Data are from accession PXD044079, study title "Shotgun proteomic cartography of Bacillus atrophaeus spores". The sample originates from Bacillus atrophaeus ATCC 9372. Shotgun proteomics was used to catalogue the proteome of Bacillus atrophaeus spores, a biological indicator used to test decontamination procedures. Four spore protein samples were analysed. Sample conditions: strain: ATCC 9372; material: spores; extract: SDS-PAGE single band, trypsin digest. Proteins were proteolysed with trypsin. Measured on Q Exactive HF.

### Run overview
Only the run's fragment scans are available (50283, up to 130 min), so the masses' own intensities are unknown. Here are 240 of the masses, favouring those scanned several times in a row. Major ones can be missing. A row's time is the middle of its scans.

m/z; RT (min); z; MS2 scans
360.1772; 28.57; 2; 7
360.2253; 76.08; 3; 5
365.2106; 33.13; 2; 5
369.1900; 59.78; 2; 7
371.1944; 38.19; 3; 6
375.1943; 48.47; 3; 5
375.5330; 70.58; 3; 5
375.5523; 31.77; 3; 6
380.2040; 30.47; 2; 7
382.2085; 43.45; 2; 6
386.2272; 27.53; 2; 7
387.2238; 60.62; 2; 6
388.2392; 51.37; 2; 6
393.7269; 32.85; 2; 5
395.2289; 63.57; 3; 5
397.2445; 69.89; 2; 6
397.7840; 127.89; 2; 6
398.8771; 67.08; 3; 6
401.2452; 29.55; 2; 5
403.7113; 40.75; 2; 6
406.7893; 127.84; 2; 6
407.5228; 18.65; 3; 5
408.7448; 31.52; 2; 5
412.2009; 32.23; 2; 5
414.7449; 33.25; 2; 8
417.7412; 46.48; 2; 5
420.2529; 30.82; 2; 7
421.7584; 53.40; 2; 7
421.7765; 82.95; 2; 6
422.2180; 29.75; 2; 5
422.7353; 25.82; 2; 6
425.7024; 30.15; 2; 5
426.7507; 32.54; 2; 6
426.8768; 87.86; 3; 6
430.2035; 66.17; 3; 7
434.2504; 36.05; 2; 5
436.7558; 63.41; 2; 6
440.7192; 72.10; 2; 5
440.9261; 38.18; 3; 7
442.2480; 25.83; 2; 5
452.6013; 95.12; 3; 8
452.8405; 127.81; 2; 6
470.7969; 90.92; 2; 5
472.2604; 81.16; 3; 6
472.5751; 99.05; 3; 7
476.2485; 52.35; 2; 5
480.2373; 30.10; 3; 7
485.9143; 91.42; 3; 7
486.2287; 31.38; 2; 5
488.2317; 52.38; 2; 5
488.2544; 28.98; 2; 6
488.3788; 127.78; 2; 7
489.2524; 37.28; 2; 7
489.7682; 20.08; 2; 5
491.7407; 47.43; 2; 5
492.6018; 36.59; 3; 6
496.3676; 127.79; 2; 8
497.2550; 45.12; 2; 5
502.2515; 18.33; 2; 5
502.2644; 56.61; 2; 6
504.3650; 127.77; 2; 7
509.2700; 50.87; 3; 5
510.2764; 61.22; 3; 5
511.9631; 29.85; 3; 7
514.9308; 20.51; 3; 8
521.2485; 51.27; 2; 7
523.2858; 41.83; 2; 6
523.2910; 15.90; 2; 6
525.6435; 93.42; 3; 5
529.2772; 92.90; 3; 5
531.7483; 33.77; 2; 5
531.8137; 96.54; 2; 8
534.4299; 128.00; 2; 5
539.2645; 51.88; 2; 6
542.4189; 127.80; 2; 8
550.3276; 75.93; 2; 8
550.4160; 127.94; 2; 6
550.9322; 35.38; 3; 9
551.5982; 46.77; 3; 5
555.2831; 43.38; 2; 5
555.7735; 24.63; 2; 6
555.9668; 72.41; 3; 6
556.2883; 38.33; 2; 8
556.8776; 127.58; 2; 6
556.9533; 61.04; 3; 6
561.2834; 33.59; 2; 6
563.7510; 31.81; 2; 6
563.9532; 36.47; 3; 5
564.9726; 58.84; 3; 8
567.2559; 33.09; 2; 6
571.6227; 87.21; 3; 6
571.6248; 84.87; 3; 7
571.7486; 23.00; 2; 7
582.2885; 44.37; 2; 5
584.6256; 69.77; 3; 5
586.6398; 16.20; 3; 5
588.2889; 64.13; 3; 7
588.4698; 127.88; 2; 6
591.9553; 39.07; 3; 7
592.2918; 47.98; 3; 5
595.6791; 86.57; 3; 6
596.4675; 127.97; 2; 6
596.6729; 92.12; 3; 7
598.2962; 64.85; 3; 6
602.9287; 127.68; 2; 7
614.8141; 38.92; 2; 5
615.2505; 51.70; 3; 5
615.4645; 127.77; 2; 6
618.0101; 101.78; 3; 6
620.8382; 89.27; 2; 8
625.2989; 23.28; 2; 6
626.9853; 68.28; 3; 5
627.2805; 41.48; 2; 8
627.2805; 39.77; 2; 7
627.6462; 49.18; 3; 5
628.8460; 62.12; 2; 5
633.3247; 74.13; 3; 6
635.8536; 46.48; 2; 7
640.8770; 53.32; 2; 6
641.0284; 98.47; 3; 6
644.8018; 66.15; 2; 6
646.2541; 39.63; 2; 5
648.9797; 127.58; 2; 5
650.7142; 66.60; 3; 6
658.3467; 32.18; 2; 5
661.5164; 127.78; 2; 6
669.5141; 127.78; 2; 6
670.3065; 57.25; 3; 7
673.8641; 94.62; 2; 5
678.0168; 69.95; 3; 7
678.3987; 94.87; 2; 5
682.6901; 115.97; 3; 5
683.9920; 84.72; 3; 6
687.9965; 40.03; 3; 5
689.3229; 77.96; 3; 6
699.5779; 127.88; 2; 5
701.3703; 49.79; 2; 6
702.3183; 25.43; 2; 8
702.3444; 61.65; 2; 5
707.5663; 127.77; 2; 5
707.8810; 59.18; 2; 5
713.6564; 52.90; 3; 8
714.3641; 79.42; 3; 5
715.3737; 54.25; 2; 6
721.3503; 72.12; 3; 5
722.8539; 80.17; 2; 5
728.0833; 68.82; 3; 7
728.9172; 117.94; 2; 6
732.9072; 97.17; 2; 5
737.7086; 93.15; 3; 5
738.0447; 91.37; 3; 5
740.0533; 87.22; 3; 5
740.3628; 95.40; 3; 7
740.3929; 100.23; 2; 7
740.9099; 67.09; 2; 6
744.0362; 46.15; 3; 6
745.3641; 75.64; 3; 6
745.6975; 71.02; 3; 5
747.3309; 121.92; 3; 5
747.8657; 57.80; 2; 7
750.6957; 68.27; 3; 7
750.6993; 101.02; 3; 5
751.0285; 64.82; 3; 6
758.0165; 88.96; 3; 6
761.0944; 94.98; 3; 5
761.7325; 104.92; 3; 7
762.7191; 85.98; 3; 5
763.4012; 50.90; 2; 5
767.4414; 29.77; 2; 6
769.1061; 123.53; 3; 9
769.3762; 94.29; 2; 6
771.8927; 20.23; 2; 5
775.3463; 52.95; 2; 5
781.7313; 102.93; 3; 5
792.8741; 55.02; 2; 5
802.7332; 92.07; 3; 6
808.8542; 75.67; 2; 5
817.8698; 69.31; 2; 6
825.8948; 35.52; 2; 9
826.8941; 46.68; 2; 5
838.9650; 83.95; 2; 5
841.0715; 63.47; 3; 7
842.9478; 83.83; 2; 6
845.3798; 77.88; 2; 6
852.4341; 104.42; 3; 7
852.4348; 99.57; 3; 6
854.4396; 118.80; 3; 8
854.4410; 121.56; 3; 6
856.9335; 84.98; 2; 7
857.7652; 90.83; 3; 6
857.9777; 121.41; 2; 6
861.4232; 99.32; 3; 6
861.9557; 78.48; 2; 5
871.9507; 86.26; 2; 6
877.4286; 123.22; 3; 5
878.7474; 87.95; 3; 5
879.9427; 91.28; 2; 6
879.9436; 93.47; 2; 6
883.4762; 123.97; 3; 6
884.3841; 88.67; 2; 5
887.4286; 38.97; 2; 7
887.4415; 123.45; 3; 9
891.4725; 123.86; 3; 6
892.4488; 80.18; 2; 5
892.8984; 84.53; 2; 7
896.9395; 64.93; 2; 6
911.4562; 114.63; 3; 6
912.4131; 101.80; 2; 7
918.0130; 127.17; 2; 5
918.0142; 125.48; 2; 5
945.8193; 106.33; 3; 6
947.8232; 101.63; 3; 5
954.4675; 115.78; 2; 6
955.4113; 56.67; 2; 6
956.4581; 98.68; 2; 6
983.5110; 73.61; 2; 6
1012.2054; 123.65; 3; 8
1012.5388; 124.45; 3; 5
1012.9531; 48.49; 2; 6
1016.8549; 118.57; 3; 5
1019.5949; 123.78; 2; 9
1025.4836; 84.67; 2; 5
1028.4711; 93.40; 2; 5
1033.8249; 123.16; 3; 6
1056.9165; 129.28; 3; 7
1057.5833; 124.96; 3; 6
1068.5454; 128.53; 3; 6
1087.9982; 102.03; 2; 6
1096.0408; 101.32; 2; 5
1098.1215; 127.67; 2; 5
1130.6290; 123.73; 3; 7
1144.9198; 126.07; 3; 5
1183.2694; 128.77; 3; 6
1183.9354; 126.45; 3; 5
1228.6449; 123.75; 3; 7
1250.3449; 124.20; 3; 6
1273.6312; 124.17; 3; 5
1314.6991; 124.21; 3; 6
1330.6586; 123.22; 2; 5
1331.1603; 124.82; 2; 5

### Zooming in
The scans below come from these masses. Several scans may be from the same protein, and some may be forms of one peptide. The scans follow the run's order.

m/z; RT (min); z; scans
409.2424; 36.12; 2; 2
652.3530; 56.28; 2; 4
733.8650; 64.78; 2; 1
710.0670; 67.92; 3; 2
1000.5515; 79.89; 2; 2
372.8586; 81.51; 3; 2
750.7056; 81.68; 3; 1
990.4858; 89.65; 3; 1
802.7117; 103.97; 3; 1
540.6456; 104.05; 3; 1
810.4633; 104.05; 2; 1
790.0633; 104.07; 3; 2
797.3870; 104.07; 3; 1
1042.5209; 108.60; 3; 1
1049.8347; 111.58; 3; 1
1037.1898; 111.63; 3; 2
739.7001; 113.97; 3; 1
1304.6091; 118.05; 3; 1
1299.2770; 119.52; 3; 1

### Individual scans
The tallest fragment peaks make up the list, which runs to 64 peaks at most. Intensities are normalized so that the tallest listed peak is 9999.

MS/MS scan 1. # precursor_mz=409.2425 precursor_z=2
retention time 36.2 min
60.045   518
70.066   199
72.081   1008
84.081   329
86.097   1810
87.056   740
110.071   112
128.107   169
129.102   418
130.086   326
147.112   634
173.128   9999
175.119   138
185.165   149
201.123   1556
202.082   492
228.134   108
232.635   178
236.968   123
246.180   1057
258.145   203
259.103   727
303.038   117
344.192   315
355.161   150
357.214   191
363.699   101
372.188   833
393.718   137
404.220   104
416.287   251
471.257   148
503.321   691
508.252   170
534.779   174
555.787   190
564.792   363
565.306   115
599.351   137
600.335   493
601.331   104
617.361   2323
Fragment matches: y1 at 147.112 | y2 at 246.180 | y4 at 416.287 | y5 at 503.321 | y6 at 617.361 | b2 at 201.123 | y1-H2O at 129.102 | y1-NH3 at 130.086 | y6-H2O at 599.351 | y6-NH3 at 600.335 | y7-NH3^2+ at 357.214 | a1 at 60.045 | a2 at 173.128 | NS internal at 202.082 | LN internal at 228.134 | SGI internal at 258.145 | NSG internal at 259.103 | LNSG internal at 372.188 | imm V at 72.081 | imm K-NH3 at 84.081 | imm L/I at 86.097 | imm N at 87.056
Possible peptides:
1. SLNSGIVK - 0.99
Protein: Pyruvate kinase (BATR1942_12375, A0ABM5M011)

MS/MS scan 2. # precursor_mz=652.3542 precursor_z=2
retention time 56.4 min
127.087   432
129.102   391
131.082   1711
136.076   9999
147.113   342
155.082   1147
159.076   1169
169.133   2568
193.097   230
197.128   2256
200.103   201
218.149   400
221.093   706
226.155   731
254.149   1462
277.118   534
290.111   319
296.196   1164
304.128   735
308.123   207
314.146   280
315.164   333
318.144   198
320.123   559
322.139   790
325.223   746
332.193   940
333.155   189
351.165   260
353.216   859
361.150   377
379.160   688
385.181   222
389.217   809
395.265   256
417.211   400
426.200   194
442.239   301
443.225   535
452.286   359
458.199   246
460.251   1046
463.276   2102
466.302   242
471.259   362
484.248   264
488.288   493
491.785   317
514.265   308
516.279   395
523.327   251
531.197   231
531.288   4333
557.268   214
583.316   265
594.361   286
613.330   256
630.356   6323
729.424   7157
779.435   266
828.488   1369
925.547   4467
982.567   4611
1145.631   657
Fragment matches: y1 at 147.113 | y2 at 218.149 | y3 at 332.193 | y4 at 460.251 | y5 at 531.288 | y6 at 630.356 | y7 at 729.424 | y8 at 828.488 | y9 at 925.547 | y9^2+ at 463.276 | y10 at 982.567 | y10^2+ at 491.785 | y11 at 1145.631 | b2 at 159.076 | b3 at 322.139 | b4 at 379.160 | y1-H2O at 129.102 | y3-NH3 at 315.164 | y4-H2O at 442.239 | y4-NH3 at 443.225 | y5-NH3 at 514.265 | y6-NH3 at 613.330 | b3-H2O at 304.128 | b4-H2O at 361.150 | b5-H2O at 458.199 | b6-H2O at 557.268 | a2 at 131.082 | a4 at 351.165 | GP-CO internal at 127.087 | GP internal at 155.082 | PV-CO internal at 169.133 | YG-CO internal at 193.097 | PV internal at 197.128 | AQ internal at 200.103 | YG internal at 221.093 | GPV internal at 254.149 | PVV internal at 296.196 | AQN internal at 314.146 | YGP internal at 318.144 | GPVV internal at 353.216 | AQNA internal at 385.181 | PVVV internal at 395.265 | YGPV internal at 417.211 | PVVVA internal at 466.302 | PVVVAQ internal at 594.361 | imm Y at 136.076
Possible peptides:
1. SAYGPVVVAQNAK - 0.99
Protein: Pyruvate kinase (BATR1942_12375, A0ABM5M011)

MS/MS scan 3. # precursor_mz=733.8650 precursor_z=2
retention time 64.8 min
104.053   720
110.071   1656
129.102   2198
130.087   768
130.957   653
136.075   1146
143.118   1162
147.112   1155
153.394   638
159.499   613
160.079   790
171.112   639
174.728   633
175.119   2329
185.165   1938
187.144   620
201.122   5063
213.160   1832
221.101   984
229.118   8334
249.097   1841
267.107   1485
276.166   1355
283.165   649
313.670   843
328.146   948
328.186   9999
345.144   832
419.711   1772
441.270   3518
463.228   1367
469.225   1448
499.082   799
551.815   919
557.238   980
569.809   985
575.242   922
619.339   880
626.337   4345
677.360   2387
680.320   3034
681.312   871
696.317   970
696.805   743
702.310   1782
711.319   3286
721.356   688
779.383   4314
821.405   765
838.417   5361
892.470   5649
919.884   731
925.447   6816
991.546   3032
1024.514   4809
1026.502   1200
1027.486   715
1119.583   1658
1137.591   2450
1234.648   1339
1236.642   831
Fragment matches: y1 at 175.119 | y6 at 680.320 | y7 at 779.383 | y8 at 892.470 | y9 at 991.546 | y11 at 1119.583 | y12 at 1234.648 | b6 at 575.242 | b6-H2O at 557.238 | imm M at 104.053
Possible peptides:
1. MTDGAVLVTTSTDR - 0.99
Protein: Pyruvate kinase (BATR1942_12375, A0ABM5M011)
Probably co-isolated: DIVIVSPDHGGVTR, 2+, precursor 732.89. Ions: b2 at 229.118 | y2 at 276.166 | b3 at 328.186 | b4 at 441.270 | y6 at 626.337 | y8 at 838.417 | y9 at 925.447 | y10 at 1024.514 | y11 at 1137.591

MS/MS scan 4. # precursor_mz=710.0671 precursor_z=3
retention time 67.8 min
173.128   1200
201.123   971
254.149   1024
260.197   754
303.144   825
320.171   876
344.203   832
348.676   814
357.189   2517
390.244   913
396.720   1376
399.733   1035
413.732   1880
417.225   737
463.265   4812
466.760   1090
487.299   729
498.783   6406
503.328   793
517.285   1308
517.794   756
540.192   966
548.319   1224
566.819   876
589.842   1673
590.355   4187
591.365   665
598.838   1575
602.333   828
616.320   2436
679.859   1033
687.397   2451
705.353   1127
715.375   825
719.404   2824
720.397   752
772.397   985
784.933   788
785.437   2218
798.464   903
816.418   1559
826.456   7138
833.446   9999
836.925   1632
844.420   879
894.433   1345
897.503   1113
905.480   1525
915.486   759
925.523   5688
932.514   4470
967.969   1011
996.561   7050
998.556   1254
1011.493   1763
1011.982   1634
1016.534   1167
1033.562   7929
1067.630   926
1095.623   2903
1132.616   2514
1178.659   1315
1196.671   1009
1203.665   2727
Fragment matches: y3 at 390.244 | y4 at 503.328 | y5 at 590.355 | y6 at 719.404 | y7 at 833.446 | y8 at 932.514 | y8^2+ at 466.760 | y9 at 1033.562 | y9^2+ at 517.285 | y10^2+ at 566.819 | y11 at 1203.665 | y11^2+ at 602.333 | b2 at 320.171 | b3 at 417.225 | b5 at 616.320 | b6^2+ at 357.189 | b7 at 826.456 | b7^2+ at 413.732 | b8 at 925.523 | b8^2+ at 463.265 | b9 at 996.561 | b9^2+ at 498.783 | b10 at 1095.623 | b10^2+ at 548.319 | b11 at 1196.671 | b11^2+ at 598.838 | y7-NH3 at 816.418 | y8-NH3 at 915.486 | y9-NH3 at 1016.534 | b2-NH3 at 303.144 | b6-NH3^2+ at 348.676 | b11-H2O at 1178.659 | b11-H2O^2+ at 589.842 | a7 at 798.464 | a10 at 1067.630 | VT-CO internal at 173.128 | VT internal at 201.123
Possible peptides:
1. YRPQAPIVAVTVNESISRK - 0.99
Protein: Pyruvate kinase (BATR1942_12375, A0ABM5M011)

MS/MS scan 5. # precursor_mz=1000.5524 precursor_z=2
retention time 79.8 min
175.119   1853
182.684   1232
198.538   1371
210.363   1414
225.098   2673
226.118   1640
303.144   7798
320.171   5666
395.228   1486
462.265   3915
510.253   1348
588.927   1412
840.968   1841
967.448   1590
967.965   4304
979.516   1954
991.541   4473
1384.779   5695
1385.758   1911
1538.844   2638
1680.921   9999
Fragment matches: y1 at 175.119 | y4 at 462.265 | y13 at 1384.779 | y16 at 1680.921 | y16^2+ at 840.968 | b2 at 320.171 | b14 at 1538.844 | b2-NH3 at 303.144 | parent-H2O^2+ at 991.541 | PQ internal at 226.118
Possible peptides:
1. YRPQAPIVAVTVNESISR - 0.60
Protein: Pyruvate kinase (BATR1942_12375, A0ABM5M011), if the peptide is right

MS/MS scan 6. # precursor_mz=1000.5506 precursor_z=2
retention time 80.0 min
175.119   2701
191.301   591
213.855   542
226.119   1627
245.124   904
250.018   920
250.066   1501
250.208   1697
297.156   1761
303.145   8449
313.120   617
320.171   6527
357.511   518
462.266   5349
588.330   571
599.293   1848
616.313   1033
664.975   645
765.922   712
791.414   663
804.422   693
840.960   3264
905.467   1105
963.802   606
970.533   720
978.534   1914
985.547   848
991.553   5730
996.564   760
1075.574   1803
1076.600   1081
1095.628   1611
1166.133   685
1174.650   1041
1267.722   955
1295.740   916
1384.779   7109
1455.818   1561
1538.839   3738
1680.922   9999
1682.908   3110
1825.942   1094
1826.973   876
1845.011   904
Compared with scan 4, the neutral mass is about 128.09 Da lighter. Recurring here: that scan's b2, b5, b9 and b10. Moved by the same mass: scan 4's y5 to 462.266 (y4 here), y8 to 804.422 (y7 here), y9 to 905.467 (y8 here), y11 to 1075.574 (y10 here).
Fragment matches: y1 at 175.119 | y4 at 462.266 | y7 at 804.422 | y8 at 905.467 | y10 at 1075.574 | y11 at 1174.650 | y13 at 1384.779 | y14 at 1455.818 | y16 at 1680.922 | y16^2+ at 840.960 | b2 at 320.171 | b5 at 616.313 | b9 at 996.564 | b10 at 1095.628 | b12 at 1295.740 | b14 at 1538.839 | y2-NH3 at 245.124 | b2-NH3 at 303.145 | b5-NH3 at 599.293 | parent-H2O^2+ at 991.553 | PQ internal at 226.119 | PQA internal at 297.156
Possible peptides:
1. YRPQAPIVAVTVNESISR - 0.99
Protein: Pyruvate kinase (BATR1942_12375, A0ABM5M011)

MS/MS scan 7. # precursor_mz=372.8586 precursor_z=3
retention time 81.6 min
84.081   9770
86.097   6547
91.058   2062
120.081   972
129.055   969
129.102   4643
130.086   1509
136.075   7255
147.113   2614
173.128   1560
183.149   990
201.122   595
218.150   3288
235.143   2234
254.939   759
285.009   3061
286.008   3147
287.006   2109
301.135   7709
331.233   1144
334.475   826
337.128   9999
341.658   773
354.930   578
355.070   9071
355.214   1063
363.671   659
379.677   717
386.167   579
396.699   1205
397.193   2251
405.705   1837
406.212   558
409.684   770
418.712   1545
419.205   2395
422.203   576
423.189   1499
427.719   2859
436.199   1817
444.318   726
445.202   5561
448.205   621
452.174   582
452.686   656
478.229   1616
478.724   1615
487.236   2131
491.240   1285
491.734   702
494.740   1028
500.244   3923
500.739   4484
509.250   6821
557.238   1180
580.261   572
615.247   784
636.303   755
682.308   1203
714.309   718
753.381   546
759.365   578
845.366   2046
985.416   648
Fragment matches: y1 at 147.113 | y2 at 218.150 | y3 at 331.233 | y4 at 444.318 | y7 at 753.381 | y8^2+ at 427.719 | y9^2+ at 509.250 | y1-H2O at 129.102 | y1-NH3 at 130.086 | y2-NH3 at 201.122 | y5-NH3 at 580.261 | y6-H2O at 636.303 | y8-H2O^2+ at 418.712 | y8-NH3^2+ at 419.205 | y9-H2O^2+ at 500.244 | y9-NH3^2+ at 500.739 | a2 at 235.143 | imm K-NH3 at 84.081 | imm L/I at 86.097 | imm Y at 136.075
Possible peptides:
1. VYTVGDIIAK, carrying a calcium ion in place of two protons (+37.947 Da) at an undetermined site - 0.90
Protein: Pyruvate kinase (BATR1942_12375, A0ABM5M011)

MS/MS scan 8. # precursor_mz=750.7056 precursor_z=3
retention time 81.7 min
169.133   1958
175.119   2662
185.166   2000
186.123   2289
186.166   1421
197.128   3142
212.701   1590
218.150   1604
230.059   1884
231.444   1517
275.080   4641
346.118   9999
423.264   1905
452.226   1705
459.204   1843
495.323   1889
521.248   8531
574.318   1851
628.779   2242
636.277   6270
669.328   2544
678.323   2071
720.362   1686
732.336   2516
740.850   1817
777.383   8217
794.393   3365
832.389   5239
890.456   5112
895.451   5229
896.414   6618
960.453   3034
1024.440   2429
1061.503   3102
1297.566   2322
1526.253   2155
Fragment matches: y1 at 175.119 | y4 at 521.248 | y5 at 636.277 | y7 at 896.414 | y8 at 1024.440 | y11 at 1297.566 | b2 at 275.080 | b3 at 346.118 | b4 at 459.204 | y6-NH3 at 732.336 | y8-CH4SO at 960.453 | y9-CH4SO at 1061.503 | PV-CO internal at 169.133 | GK internal at 186.123 | PV internal at 197.128
Possible peptides:
1. C(cam)NALGKPVITATQM(ox)LDSMQR - 0.90
Protein: Pyruvate kinase (BATR1942_12375, A0ABM5M011)

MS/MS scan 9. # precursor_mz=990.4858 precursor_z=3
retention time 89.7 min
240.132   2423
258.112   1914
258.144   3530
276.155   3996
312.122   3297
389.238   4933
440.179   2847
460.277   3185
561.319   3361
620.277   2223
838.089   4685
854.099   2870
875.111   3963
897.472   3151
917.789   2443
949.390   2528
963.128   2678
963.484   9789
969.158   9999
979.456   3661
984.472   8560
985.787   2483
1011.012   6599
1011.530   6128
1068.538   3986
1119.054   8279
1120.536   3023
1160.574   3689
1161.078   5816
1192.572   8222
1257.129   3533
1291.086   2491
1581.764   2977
Fragment matches: y2 at 276.155 | y3 at 389.238 | y4 at 460.277 | y5 at 561.319 | y14 at 1581.764 | y16^2+ at 897.472 | y19^2+ at 1011.012 | y20^2+ at 1068.538 | y21^2+ at 1119.054 | y22^2+ at 1192.572 | b8 at 949.390 | b24^2+ at 1291.086 | y2-H2O at 258.144 | y22-CH4SO^2+ at 1160.574 | b3-H2O at 312.122 | b4-H2O at 440.179 | parent-H2O^3+ at 984.472 | y22-CH4SO^2+ 13C at 1161.078
Possible peptides:
1. EAEQKM(ox)TDGAVLVTTSTDRDMITALEK - 0.90
Protein: Pyruvate kinase (BATR1942_12375, A0ABM5M011)

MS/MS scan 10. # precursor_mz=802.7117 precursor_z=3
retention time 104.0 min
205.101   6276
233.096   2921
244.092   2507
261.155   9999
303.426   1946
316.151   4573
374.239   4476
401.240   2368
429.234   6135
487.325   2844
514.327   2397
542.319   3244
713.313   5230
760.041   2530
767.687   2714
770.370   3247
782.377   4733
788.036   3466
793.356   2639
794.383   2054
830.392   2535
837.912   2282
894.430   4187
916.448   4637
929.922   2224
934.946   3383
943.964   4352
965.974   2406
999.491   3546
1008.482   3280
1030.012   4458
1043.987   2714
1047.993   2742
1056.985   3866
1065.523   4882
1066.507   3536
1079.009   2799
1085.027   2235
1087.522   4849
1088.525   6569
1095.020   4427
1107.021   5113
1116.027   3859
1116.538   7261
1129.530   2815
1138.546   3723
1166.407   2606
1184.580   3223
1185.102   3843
Fragment matches: y16^2+ at 916.448 | y17^2+ at 965.974 | y19^2+ at 1030.012 | y20^2+ at 1087.522 | b2 at 233.096 | b15^2+ at 782.377 | y20-NH3^2+ at 1079.009 | y21-NH3^2+ at 1129.530 | a2 at 205.101
Possible peptides:
1. MTDGAVLVTTSTDRDMITALEK + a calcium ion in place of two protons (+37.947 Da) (site open) - 0.40
Protein: Pyruvate kinase (BATR1942_12375, A0ABM5M011), if the peptide is right

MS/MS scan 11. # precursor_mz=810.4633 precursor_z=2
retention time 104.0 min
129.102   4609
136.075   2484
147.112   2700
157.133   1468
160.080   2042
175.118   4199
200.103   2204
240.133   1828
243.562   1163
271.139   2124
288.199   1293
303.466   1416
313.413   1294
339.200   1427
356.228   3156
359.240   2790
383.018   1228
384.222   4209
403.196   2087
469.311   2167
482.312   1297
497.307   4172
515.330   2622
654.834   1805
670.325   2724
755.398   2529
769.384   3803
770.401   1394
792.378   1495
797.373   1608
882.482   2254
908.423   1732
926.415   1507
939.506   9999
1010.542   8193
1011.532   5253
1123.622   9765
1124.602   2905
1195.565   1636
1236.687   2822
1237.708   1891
Fragment matches: y1 at 175.118 | y6 at 670.325 | y7 at 769.384 | y8 at 882.482 | y9 at 939.506 | y10 at 1010.542 | y11 at 1123.622 | y12 at 1236.687 | b3 at 200.103 | b4 at 271.139 | b5 at 384.222 | b6 at 497.307 | a5 at 356.228 | a6 at 469.311
Possible peptides:
1. AGAALILAGLVAEGHTR - 0.99
Protein: UDP-N-acetylglucosamine 1-carboxyvinyltransferase (murA, A0ABM5M235)

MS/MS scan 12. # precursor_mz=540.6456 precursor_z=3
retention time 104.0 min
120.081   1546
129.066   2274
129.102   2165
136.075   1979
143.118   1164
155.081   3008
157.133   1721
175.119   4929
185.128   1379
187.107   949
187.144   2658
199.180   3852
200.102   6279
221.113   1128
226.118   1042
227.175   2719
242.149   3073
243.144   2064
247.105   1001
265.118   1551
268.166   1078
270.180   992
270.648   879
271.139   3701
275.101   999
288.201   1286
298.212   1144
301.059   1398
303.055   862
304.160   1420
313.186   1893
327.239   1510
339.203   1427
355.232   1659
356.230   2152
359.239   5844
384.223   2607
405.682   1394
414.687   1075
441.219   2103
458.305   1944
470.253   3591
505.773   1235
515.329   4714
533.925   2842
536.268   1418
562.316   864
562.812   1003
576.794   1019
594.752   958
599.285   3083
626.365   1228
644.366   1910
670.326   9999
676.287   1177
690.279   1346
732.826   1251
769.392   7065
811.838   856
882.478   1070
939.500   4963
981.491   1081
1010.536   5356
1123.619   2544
The same neutral mass as scan 11, in a different charge state and at about the same time. Recurring here: that scan's b5, y1, y6, y7, y8, y9, y10 and y11.
Fragment matches: y1 at 175.119 | y5 at 599.285 | y6 at 670.326 | y7 at 769.392 | y8 at 882.478 | y9 at 939.500 | y10 at 1010.536 | y10^2+ at 505.773 | y11 at 1123.619 | y11^2+ at 562.316 | b2 at 129.066 | b3 at 200.102 | b4 at 271.139 | b5 at 384.223 | a4 at 243.144 | a5 at 356.230 | AL-CO internal at 157.133 | AL internal at 185.128 | LI-CO internal at 199.180 | LI internal at 227.175 | LAG internal at 242.149 | GLV internal at 270.180 | ALI internal at 298.212 | GAAL internal at 313.186 | ILAG internal at 355.232
Possible peptides:
1. AGAALILAGLVAEGHTR - 0.99
Protein: UDP-N-acetylglucosamine 1-carboxyvinyltransferase (murA, A0ABM5M235)

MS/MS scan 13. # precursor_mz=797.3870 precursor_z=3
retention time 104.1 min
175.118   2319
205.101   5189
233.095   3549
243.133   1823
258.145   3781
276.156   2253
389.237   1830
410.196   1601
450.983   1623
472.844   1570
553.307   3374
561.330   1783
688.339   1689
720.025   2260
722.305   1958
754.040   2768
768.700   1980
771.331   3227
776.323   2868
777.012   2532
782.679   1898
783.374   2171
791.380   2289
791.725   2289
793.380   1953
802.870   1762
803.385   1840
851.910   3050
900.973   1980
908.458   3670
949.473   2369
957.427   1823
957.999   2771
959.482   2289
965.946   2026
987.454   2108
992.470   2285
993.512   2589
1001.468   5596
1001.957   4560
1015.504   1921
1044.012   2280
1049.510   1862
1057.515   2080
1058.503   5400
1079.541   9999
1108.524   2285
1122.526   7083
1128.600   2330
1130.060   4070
Relative to scan 9, this peptide measures about 579.30 Da lighter. The peaks in common include that scan's y2, y3 and y5.
Fragment matches: y2 at 276.156 | y3 at 389.237 | y5 at 561.330 | y15^2+ at 851.910 | y16^2+ at 908.458 | y17^2+ at 957.999 | y18^2+ at 993.512 | y20^2+ at 1079.541 | y20^3+ at 720.025 | y21^2+ at 1130.060 | b2 at 233.095 | b7 at 688.339 | b18^2+ at 965.946 | b19^2+ at 1001.468 | b21^2+ at 1122.526 | y2-H2O at 258.145 | y14-H2O^2+ at 793.380 | y17-NH3^2+ at 949.473 | b11-H2O at 1058.503 | b18-NH3^2+ at 957.427 | b19-H2O^2+ at 992.470 | b20-NH3^2+ at 1049.510 | a2 at 205.101 | parent-H2O^3+ at 791.380 | parent-NH3^3+ at 791.725 | LE internal at 243.133
Possible peptides:
1. MTDGAVLVTTSTDRDMITALEK with a sodium ion in place of a proton (+21.982 Da) (unlocalised) - 0.90
Protein: Pyruvate kinase (BATR1942_12375, A0ABM5M011)

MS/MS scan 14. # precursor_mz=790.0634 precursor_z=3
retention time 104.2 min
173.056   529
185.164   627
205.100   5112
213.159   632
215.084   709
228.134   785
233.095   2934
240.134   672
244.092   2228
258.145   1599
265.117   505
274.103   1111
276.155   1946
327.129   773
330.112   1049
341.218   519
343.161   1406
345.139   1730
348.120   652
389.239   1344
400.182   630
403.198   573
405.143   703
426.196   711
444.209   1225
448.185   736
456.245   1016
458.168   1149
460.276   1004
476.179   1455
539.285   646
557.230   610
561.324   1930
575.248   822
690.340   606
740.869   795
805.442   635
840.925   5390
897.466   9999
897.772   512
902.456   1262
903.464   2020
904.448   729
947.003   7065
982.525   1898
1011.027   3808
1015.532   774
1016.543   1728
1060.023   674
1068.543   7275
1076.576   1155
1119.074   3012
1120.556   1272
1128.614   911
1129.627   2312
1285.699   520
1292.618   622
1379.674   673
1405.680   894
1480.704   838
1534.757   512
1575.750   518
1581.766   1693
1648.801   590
Compared with scan 13, the neutral mass is about 21.97 Da lighter. Recurring here: that scan's b2, y2, y3 and y5. Shifted by that mass, divided by the ion's charge: scan 13's y15^2+ to 840.925, y16^2+ to 897.466, y17^2+ to 947.003, y18^2+ to 982.525, y20^2+ to 1068.543.
Fragment matches: y2 at 276.155 | y3 at 389.239 | y4 at 460.276 | y5 at 561.324 | y7 at 805.442 | y9 at 1076.576 | y12 at 1379.674 | y12^2+ at 690.340 | y13^2+ at 740.869 | y14 at 1581.766 | y15^2+ at 840.925 | y16^2+ at 897.466 | y17^2+ at 947.003 | y18^2+ at 982.525 | y19^2+ at 1011.027 | y20^2+ at 1068.543 | y21^2+ at 1119.074 | b2 at 233.095 | b3 at 348.120 | b4 at 405.143 | b5 at 476.179 | b6 at 575.248 | b13 at 1292.618 | y2-H2O at 258.145 | y8-H2O at 902.456 | y20-NH3^2+ at 1060.023 | b2-H2O at 215.084 | b3-H2O at 330.112 | b5-H2O at 458.168 | b6-H2O at 557.230 | a2 at 205.100 | a5 at 448.185 | DG internal at 173.056 | VL-CO internal at 185.164 | VL internal at 213.159 | GAV internal at 228.134 | DGA internal at 244.092 | TDG internal at 274.103 | GAVL internal at 341.218 | DGAV internal at 343.161 | TDGA internal at 345.139
Possible peptides:
1. MTDGAVLVTTSTDRDMITALEK - 0.99
Protein: Pyruvate kinase (BATR1942_12375, A0ABM5M011)

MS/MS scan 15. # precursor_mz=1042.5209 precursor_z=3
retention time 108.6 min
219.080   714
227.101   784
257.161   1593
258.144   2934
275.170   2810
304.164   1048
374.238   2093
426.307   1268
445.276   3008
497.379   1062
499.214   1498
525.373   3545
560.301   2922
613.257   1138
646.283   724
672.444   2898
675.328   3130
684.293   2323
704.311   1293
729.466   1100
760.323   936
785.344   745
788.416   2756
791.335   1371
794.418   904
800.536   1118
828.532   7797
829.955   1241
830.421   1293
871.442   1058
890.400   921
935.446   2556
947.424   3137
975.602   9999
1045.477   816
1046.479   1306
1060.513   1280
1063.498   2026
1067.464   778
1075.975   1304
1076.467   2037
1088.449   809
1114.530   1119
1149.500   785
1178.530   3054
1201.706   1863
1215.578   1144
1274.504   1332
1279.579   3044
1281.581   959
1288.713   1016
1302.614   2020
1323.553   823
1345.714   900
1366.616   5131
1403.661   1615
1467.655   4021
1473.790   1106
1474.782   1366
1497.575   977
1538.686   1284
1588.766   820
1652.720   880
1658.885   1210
Fragment matches: y2 at 275.170 | y3 at 374.238 | y4 at 445.276 | y5 at 560.301 | y6 at 675.328 | y7 at 788.416 | y8 at 935.446 | y9 at 1063.498 | y10 at 1178.530 | y11 at 1279.579 | y12 at 1366.616 | y13 at 1467.655 | y14 at 1538.686 | y15 at 1652.720 | y20^2+ at 1075.975 | y21^2+ at 1149.500 | b4 at 426.307 | b5 at 525.373 | b6 at 672.444 | b7 at 729.466 | b8 at 828.532 | b9 at 975.602 | b11 at 1201.706 | b12 at 1288.713 | b14 at 1473.790 | b15^2+ at 794.418 | b16 at 1658.885 | b16^2+ at 829.955 | y2-H2O at 257.161 | y2-NH3 at 258.144 | y9-NH3 at 1046.479 | y10-CH4SO at 1114.530 | y11-CH4SO at 1215.578 | y12-CH4SO at 1302.614 | y13-CH4SO at 1403.661 | y20-NH3^2+ at 1067.464 | a5 at 497.379 | a8 at 800.536 | PE internal at 227.101 | VFG internal at 304.164 | PESGQ internal at 499.214 | PESGQN internal at 613.257 | y20^2+ 13C at 1076.467 | b14 13C at 1474.782
Possible peptides:
1. KLALVFGVFPESGQNATSTDQM(ox)LDDAVQK - 0.99
Protein: Pyruvate kinase (BATR1942_12375, A0ABM5M011)

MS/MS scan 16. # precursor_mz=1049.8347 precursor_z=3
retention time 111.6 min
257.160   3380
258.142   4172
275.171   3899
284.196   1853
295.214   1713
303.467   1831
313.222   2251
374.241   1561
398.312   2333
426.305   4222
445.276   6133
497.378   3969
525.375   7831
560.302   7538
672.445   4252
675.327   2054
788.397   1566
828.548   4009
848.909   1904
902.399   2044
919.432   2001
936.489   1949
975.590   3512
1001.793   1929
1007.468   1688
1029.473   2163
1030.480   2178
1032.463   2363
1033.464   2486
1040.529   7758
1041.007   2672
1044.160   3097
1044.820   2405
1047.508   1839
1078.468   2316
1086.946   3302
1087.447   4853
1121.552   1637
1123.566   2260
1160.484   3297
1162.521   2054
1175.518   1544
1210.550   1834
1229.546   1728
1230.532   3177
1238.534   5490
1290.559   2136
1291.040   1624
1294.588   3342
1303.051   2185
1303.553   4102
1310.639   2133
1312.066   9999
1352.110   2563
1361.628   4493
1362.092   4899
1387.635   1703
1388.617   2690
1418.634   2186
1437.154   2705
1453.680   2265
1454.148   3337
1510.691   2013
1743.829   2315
Against scan 15, the neutral mass is about 21.94 Da heavier. Shared peaks include that scan's b6, b8, b9, y2, y3, y4, y5 and y6. Moved by the same mass, divided by the ion's charge: that scan's y20^2+ to 1086.946, y21^2+ to 1160.484.
Fragment matches: y2 at 275.171 | y3 at 374.241 | y4 at 445.276 | y5 at 560.302 | y6 at 675.327 | y9 at 1047.508 | y10 at 1162.521 | y20^2+ at 1086.946 | y21^2+ at 1160.484 | y23^2+ at 1238.534 | y24^2+ at 1312.066 | y27^2+ at 1453.680 | b3 at 313.222 | b4 at 426.305 | b5 at 525.375 | b6 at 672.445 | b8 at 828.548 | b9 at 975.590 | b16^2+ at 848.909 | b24^2+ at 1294.588 | b25^2+ at 1352.110 | b26^2+ at 1387.635 | b27^2+ at 1437.154 | y2-H2O at 257.160 | y2-NH3 at 258.142 | y9-NH3 at 1030.480 | y17-H2O^2+ at 902.399 | y23-H2O^2+ at 1229.546 | y24-H2O^2+ at 1303.051 | y24-NH3^2+ at 1303.553 | b3-H2O at 295.214 | a4 at 398.312 | a5 at 497.378 | parent-NH3^3+ at 1044.160 | ALV internal at 284.196 | y20^2+ 13C at 1087.447
Possible peptides:
1. KLALVFGVFPESGQNATSTDQMLDDAVQK + a calcium ion in place of two protons (+37.947 Da) (site open) - 0.90
Protein: Pyruvate kinase (BATR1942_12375, A0ABM5M011)

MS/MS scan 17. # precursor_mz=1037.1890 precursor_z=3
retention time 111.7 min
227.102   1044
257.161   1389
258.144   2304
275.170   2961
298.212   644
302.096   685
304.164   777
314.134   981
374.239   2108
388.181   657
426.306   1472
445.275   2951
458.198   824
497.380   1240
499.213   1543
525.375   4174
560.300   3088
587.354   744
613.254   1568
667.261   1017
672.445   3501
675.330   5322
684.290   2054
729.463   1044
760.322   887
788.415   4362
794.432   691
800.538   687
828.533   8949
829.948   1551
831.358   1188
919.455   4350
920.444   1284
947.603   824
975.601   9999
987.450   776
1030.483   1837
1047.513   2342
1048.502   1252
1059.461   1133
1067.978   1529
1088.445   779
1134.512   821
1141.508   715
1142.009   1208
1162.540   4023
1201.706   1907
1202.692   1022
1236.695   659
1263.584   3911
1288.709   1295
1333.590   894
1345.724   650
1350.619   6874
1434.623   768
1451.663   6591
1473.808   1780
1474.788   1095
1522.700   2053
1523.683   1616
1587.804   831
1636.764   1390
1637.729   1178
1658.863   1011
Relative to scan 15, this peptide measures about 16.00 Da lighter. The peaks in common include that scan's b15^2+, b16^2+, y2, y3, y4, y5, y6 and y7. Moved by the same mass: scan 15's y8 to 919.455, y9 to 1047.513, y10 to 1162.540, y11 to 1263.584, y12 to 1350.619.
Fragment matches: y2 at 275.170 | y3 at 374.239 | y4 at 445.275 | y5 at 560.300 | y6 at 675.330 | y7 at 788.415 | y8 at 919.455 | y9 at 1047.513 | y10 at 1162.540 | y11 at 1263.584 | y12 at 1350.619 | y13 at 1451.663 | y14 at 1522.700 | y15 at 1636.764 | y20^2+ at 1067.978 | y21^2+ at 1141.508 | b4 at 426.306 | b5 at 525.375 | b6 at 672.445 | b7 at 729.463 | b8 at 828.533 | b9 at 975.601 | b11 at 1201.706 | b14 at 1473.808 | b15^2+ at 794.432 | b16^2+ at 829.948 | y2-H2O at 257.161 | y2-NH3 at 258.144 | y9-NH3 at 1030.483 | y12-NH3 at 1333.590 | y13-NH3 at 1434.623 | y20-NH3^2+ at 1059.461 | a5 at 497.380 | a8 at 800.538 | a9 at 947.603 | PE internal at 227.102 | LAL internal at 298.212 | DDA internal at 302.096 | VFG internal at 304.164 | PES internal at 314.134 | PESGQ internal at 499.213 | PESGQN internal at 613.254 | y21^2+ 13C at 1142.009
Possible peptides:
1. KLALVFGVFPESGQNATSTDQMLDDAVQK - 0.99
Protein: Pyruvate kinase (BATR1942_12375, A0ABM5M011)

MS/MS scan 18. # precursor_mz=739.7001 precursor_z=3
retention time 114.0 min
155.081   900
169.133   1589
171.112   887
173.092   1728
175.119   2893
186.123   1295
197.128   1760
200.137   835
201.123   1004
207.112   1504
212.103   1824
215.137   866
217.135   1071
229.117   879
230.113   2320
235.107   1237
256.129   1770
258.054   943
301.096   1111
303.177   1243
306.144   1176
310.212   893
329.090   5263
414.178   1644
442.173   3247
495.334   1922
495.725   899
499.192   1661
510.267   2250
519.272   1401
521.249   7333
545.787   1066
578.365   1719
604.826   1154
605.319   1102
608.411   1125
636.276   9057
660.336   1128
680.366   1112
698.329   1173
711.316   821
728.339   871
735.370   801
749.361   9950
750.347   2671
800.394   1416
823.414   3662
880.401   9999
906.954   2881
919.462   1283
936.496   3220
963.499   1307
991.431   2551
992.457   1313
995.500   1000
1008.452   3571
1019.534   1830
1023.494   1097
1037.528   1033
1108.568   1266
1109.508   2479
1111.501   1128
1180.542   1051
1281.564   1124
Relative to scan 8, this peptide measures about 33.02 Da lighter. Recurring here: that scan's y1, y4 and y5.
Fragment matches: y1 at 175.119 | y2 at 303.177 | y4 at 521.249 | y5 at 636.276 | y6 at 749.361 | y7 at 880.401 | y8 at 1008.452 | y9 at 1109.508 | y10 at 1180.542 | b2 at 258.054 | b3 at 329.090 | b4 at 442.173 | b5 at 499.192 | b8 at 823.414 | b9 at 936.496 | b10^2+ at 519.272 | b11 at 1108.568 | b12^2+ at 605.319 | y8-NH3 at 991.431 | y8-H2O^2+ at 495.725 | b9-NH3 at 919.462 | b10-H2O at 1019.534 | b10-H2O^2+ at 510.267 | b11-H2O^2+ at 545.787 | b13-H2O^2+ at 660.336 | a3 at 301.096 | a4 at 414.178 | TA-H2O internal at 155.081 | PV-CO internal at 169.133 | LG internal at 171.112 | TA internal at 173.092 | GK internal at 186.123 | PV internal at 197.128 | LD-CO internal at 201.123 | TQ-H2O internal at 212.103 | IT internal at 215.137 | LD internal at 229.117 | TQ internal at 230.113 | PVI internal at 310.212
Possible peptides:
1. C(pyrocam)NALGKPVITATQMLDSMQR - 0.75
Protein: Pyruvate kinase (BATR1942_12375, A0ABM5M011), if the peptide is right

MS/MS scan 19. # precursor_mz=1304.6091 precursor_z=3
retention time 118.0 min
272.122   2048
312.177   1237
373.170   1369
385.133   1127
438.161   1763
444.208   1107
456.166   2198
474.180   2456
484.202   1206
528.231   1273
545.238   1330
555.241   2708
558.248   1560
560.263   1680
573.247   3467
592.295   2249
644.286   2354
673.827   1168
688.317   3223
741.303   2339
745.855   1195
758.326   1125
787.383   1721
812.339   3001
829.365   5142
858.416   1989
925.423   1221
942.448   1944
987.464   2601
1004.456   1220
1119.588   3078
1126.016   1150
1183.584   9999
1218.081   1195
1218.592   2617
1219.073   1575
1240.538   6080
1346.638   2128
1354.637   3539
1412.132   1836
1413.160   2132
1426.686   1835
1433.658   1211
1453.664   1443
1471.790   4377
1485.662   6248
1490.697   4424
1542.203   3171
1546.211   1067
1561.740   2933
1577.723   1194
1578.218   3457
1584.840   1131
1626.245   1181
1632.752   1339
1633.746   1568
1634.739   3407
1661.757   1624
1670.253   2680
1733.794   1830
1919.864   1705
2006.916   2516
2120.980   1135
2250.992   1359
Fragment matches: y2 at 312.177 | y4 at 560.263 | y5 at 688.317 | y6 at 787.383 | y7 at 858.416 | y8 at 987.464 | y10 at 1183.584 | y10^2+ at 592.295 | y11 at 1346.638 | y11^2+ at 673.827 | y12 at 1433.658 | y13 at 1490.697 | y13^2+ at 745.855 | y14 at 1561.740 | y15 at 1632.752 | y16 at 1733.794 | y18 at 1919.864 | y19 at 2006.916 | y21^2+ at 1126.016 | y23^2+ at 1218.081 | y26^2+ at 1354.637 | y27^2+ at 1412.132 | y28^2+ at 1485.662 | y29^2+ at 1542.203 | y30^2+ at 1577.723 | y31^2+ at 1634.739 | y32^2+ at 1670.253 | b3 at 272.122 | b5 at 474.180 | b6 at 573.247 | b7 at 644.286 | b8 at 758.326 | b9 at 829.365 | b10 at 942.448 | b17 at 1661.757 | y10-CH4SO at 1119.588 | y31-NH3^2+ at 1626.245 | b5-H2O at 456.166 | b6-H2O at 555.241 | b8-NH3 at 741.303 | b9-NH3 at 812.339 | b10-NH3 at 925.423 | ASDV internal at 373.170 | y23^2+ 13C at 1218.592 | y30^2+ 13C at 1578.218 | y15 13C at 1633.746
Possible peptides:
1. AEASDVANAIFDGTDAIMLSGETAAGSYPVEAVQTM(ox)HR - 0.99
Protein: Pyruvate kinase (BATR1942_12375, A0ABM5M011)

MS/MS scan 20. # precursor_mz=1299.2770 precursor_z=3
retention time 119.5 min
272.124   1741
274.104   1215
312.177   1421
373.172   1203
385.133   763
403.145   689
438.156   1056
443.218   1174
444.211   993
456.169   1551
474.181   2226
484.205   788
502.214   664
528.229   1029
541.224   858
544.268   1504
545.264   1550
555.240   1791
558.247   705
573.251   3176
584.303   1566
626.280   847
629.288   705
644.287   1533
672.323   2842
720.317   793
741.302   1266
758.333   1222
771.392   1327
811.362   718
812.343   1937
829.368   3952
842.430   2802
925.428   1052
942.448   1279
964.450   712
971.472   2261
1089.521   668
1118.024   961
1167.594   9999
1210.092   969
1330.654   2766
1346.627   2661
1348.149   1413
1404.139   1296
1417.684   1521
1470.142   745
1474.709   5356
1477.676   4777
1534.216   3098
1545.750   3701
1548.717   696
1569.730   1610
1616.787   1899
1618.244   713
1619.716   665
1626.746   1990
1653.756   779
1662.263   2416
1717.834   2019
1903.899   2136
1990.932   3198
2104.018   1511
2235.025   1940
Relative to scan 19, this peptide measures about 16.00 Da lighter. The peaks in common include that scan's b3, b5, b6, b7, b8, b9, b10 and y2. Moved by the same mass: that scan's y4 to 544.268, y5 to 672.323, y6 to 771.392, y7 to 842.430, y8 to 971.472.
Fragment matches: y2 at 312.177 | y3 at 443.218 | y4 at 544.268 | y5 at 672.323 | y6 at 771.392 | y7 at 842.430 | y8 at 971.472 | y10 at 1167.594 | y10^2+ at 584.303 | y11 at 1330.654 | y12 at 1417.684 | y13 at 1474.709 | y14 at 1545.750 | y15 at 1616.787 | y16 at 1717.834 | y18 at 1903.899 | y19 at 1990.932 | y20 at 2104.018 | y21 at 2235.025 | y21^2+ at 1118.024 | y23^2+ at 1210.092 | y26^2+ at 1346.627 | y27^2+ at 1404.139 | y28^2+ at 1477.676 | y29^2+ at 1534.216 | y30^2+ at 1569.730 | y31^2+ at 1626.746 | y32^2+ at 1662.263 | b3 at 272.124 | b5 at 474.181 | b6 at 573.251 | b7 at 644.287 | b8 at 758.333 | b9 at 829.368 | b10 at 942.448 | b11 at 1089.521 | y31-NH3^2+ at 1618.244 | y32-NH3^2+ at 1653.756 | b5-H2O at 456.169 | b6-H2O at 555.240 | b7-H2O at 626.280 | b8-NH3 at 741.302 | b9-H2O at 811.362 | b9-NH3 at 812.343 | b10-NH3 at 925.428 | ASD internal at 274.104 | ASDV internal at 373.172 | EASD internal at 403.145
Possible peptides:
1. AEASDVANAIFDGTDAIMLSGETAAGSYPVEAVQTMHR - 0.99
Protein: Pyruvate kinase (BATR1942_12375, A0ABM5M011)

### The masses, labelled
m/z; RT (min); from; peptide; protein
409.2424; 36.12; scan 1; SLNSGIVK; Pyruvate kinase (A0ABM5M011)
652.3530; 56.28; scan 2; SAYGPVVVAQNAK; Pyruvate kinase (A0ABM5M011)
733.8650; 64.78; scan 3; MTDGAVLVTTSTDR; Pyruvate kinase (A0ABM5M011)
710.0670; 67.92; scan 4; YRPQAPIVAVTVNESISRK; Pyruvate kinase (A0ABM5M011)
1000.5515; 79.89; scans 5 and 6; YRPQAPIVAVTVNESISR; Pyruvate kinase (A0ABM5M011)
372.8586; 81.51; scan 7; VYTVGDIIAK plus a calcium ion in place of two protons (+37.947 Da), site not determined; Pyruvate kinase (A0ABM5M011)
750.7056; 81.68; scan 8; C(cam)NALGKPVITATQM(ox)LDSMQR; Pyruvate kinase (A0ABM5M011)
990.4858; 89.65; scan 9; EAEQKM(ox)TDGAVLVTTSTDRDMITALEK; Pyruvate kinase (A0ABM5M011)
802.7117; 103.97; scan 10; MTDGAVLVTTSTDRDMITALEK with a calcium ion in place of two protons (+37.947 Da) (unlocalised) (only a guess); Pyruvate kinase (A0ABM5M011), if the peptide is right
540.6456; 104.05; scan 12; AGAALILAGLVAEGHTR; murA
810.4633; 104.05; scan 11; AGAALILAGLVAEGHTR; murA
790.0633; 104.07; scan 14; MTDGAVLVTTSTDRDMITALEK; Pyruvate kinase (A0ABM5M011)
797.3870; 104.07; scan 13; MTDGAVLVTTSTDRDMITALEK with a sodium ion in place of a proton (+21.982 Da) (unlocalised); Pyruvate kinase (A0ABM5M011)
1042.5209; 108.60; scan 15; KLALVFGVFPESGQNATSTDQM(ox)LDDAVQK; Pyruvate kinase (A0ABM5M011)
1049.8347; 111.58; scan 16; KLALVFGVFPESGQNATSTDQMLDDAVQK plus a calcium ion in place of two protons (+37.947 Da), site not determined; Pyruvate kinase (A0ABM5M011)
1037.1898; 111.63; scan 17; KLALVFGVFPESGQNATSTDQMLDDAVQK; Pyruvate kinase (A0ABM5M011)
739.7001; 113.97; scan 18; C(pyrocam)NALGKPVITATQMLDSMQR (uncertain); Pyruvate kinase (A0ABM5M011), if the peptide is right
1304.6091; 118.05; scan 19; AEASDVANAIFDGTDAIMLSGETAAGSYPVEAVQTM(ox)HR; Pyruvate kinase (A0ABM5M011)
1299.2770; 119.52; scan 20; AEASDVANAIFDGTDAIMLSGETAAGSYPVEAVQTMHR; Pyruvate kinase (A0ABM5M011)

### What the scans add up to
- Scans 1, 2, 3, 4, 6, 7, 8, 9, 13, 14, 15, 16, 17, 19 and 20: 11 peptides of Pyruvate kinase (BATR1942_12375, A0ABM5M011). These scans cover residues 267-286, 293-330, 392-446, 469-478 and 486-525 of its 585 residues. Scans 5, 10 and 18 may belong here too.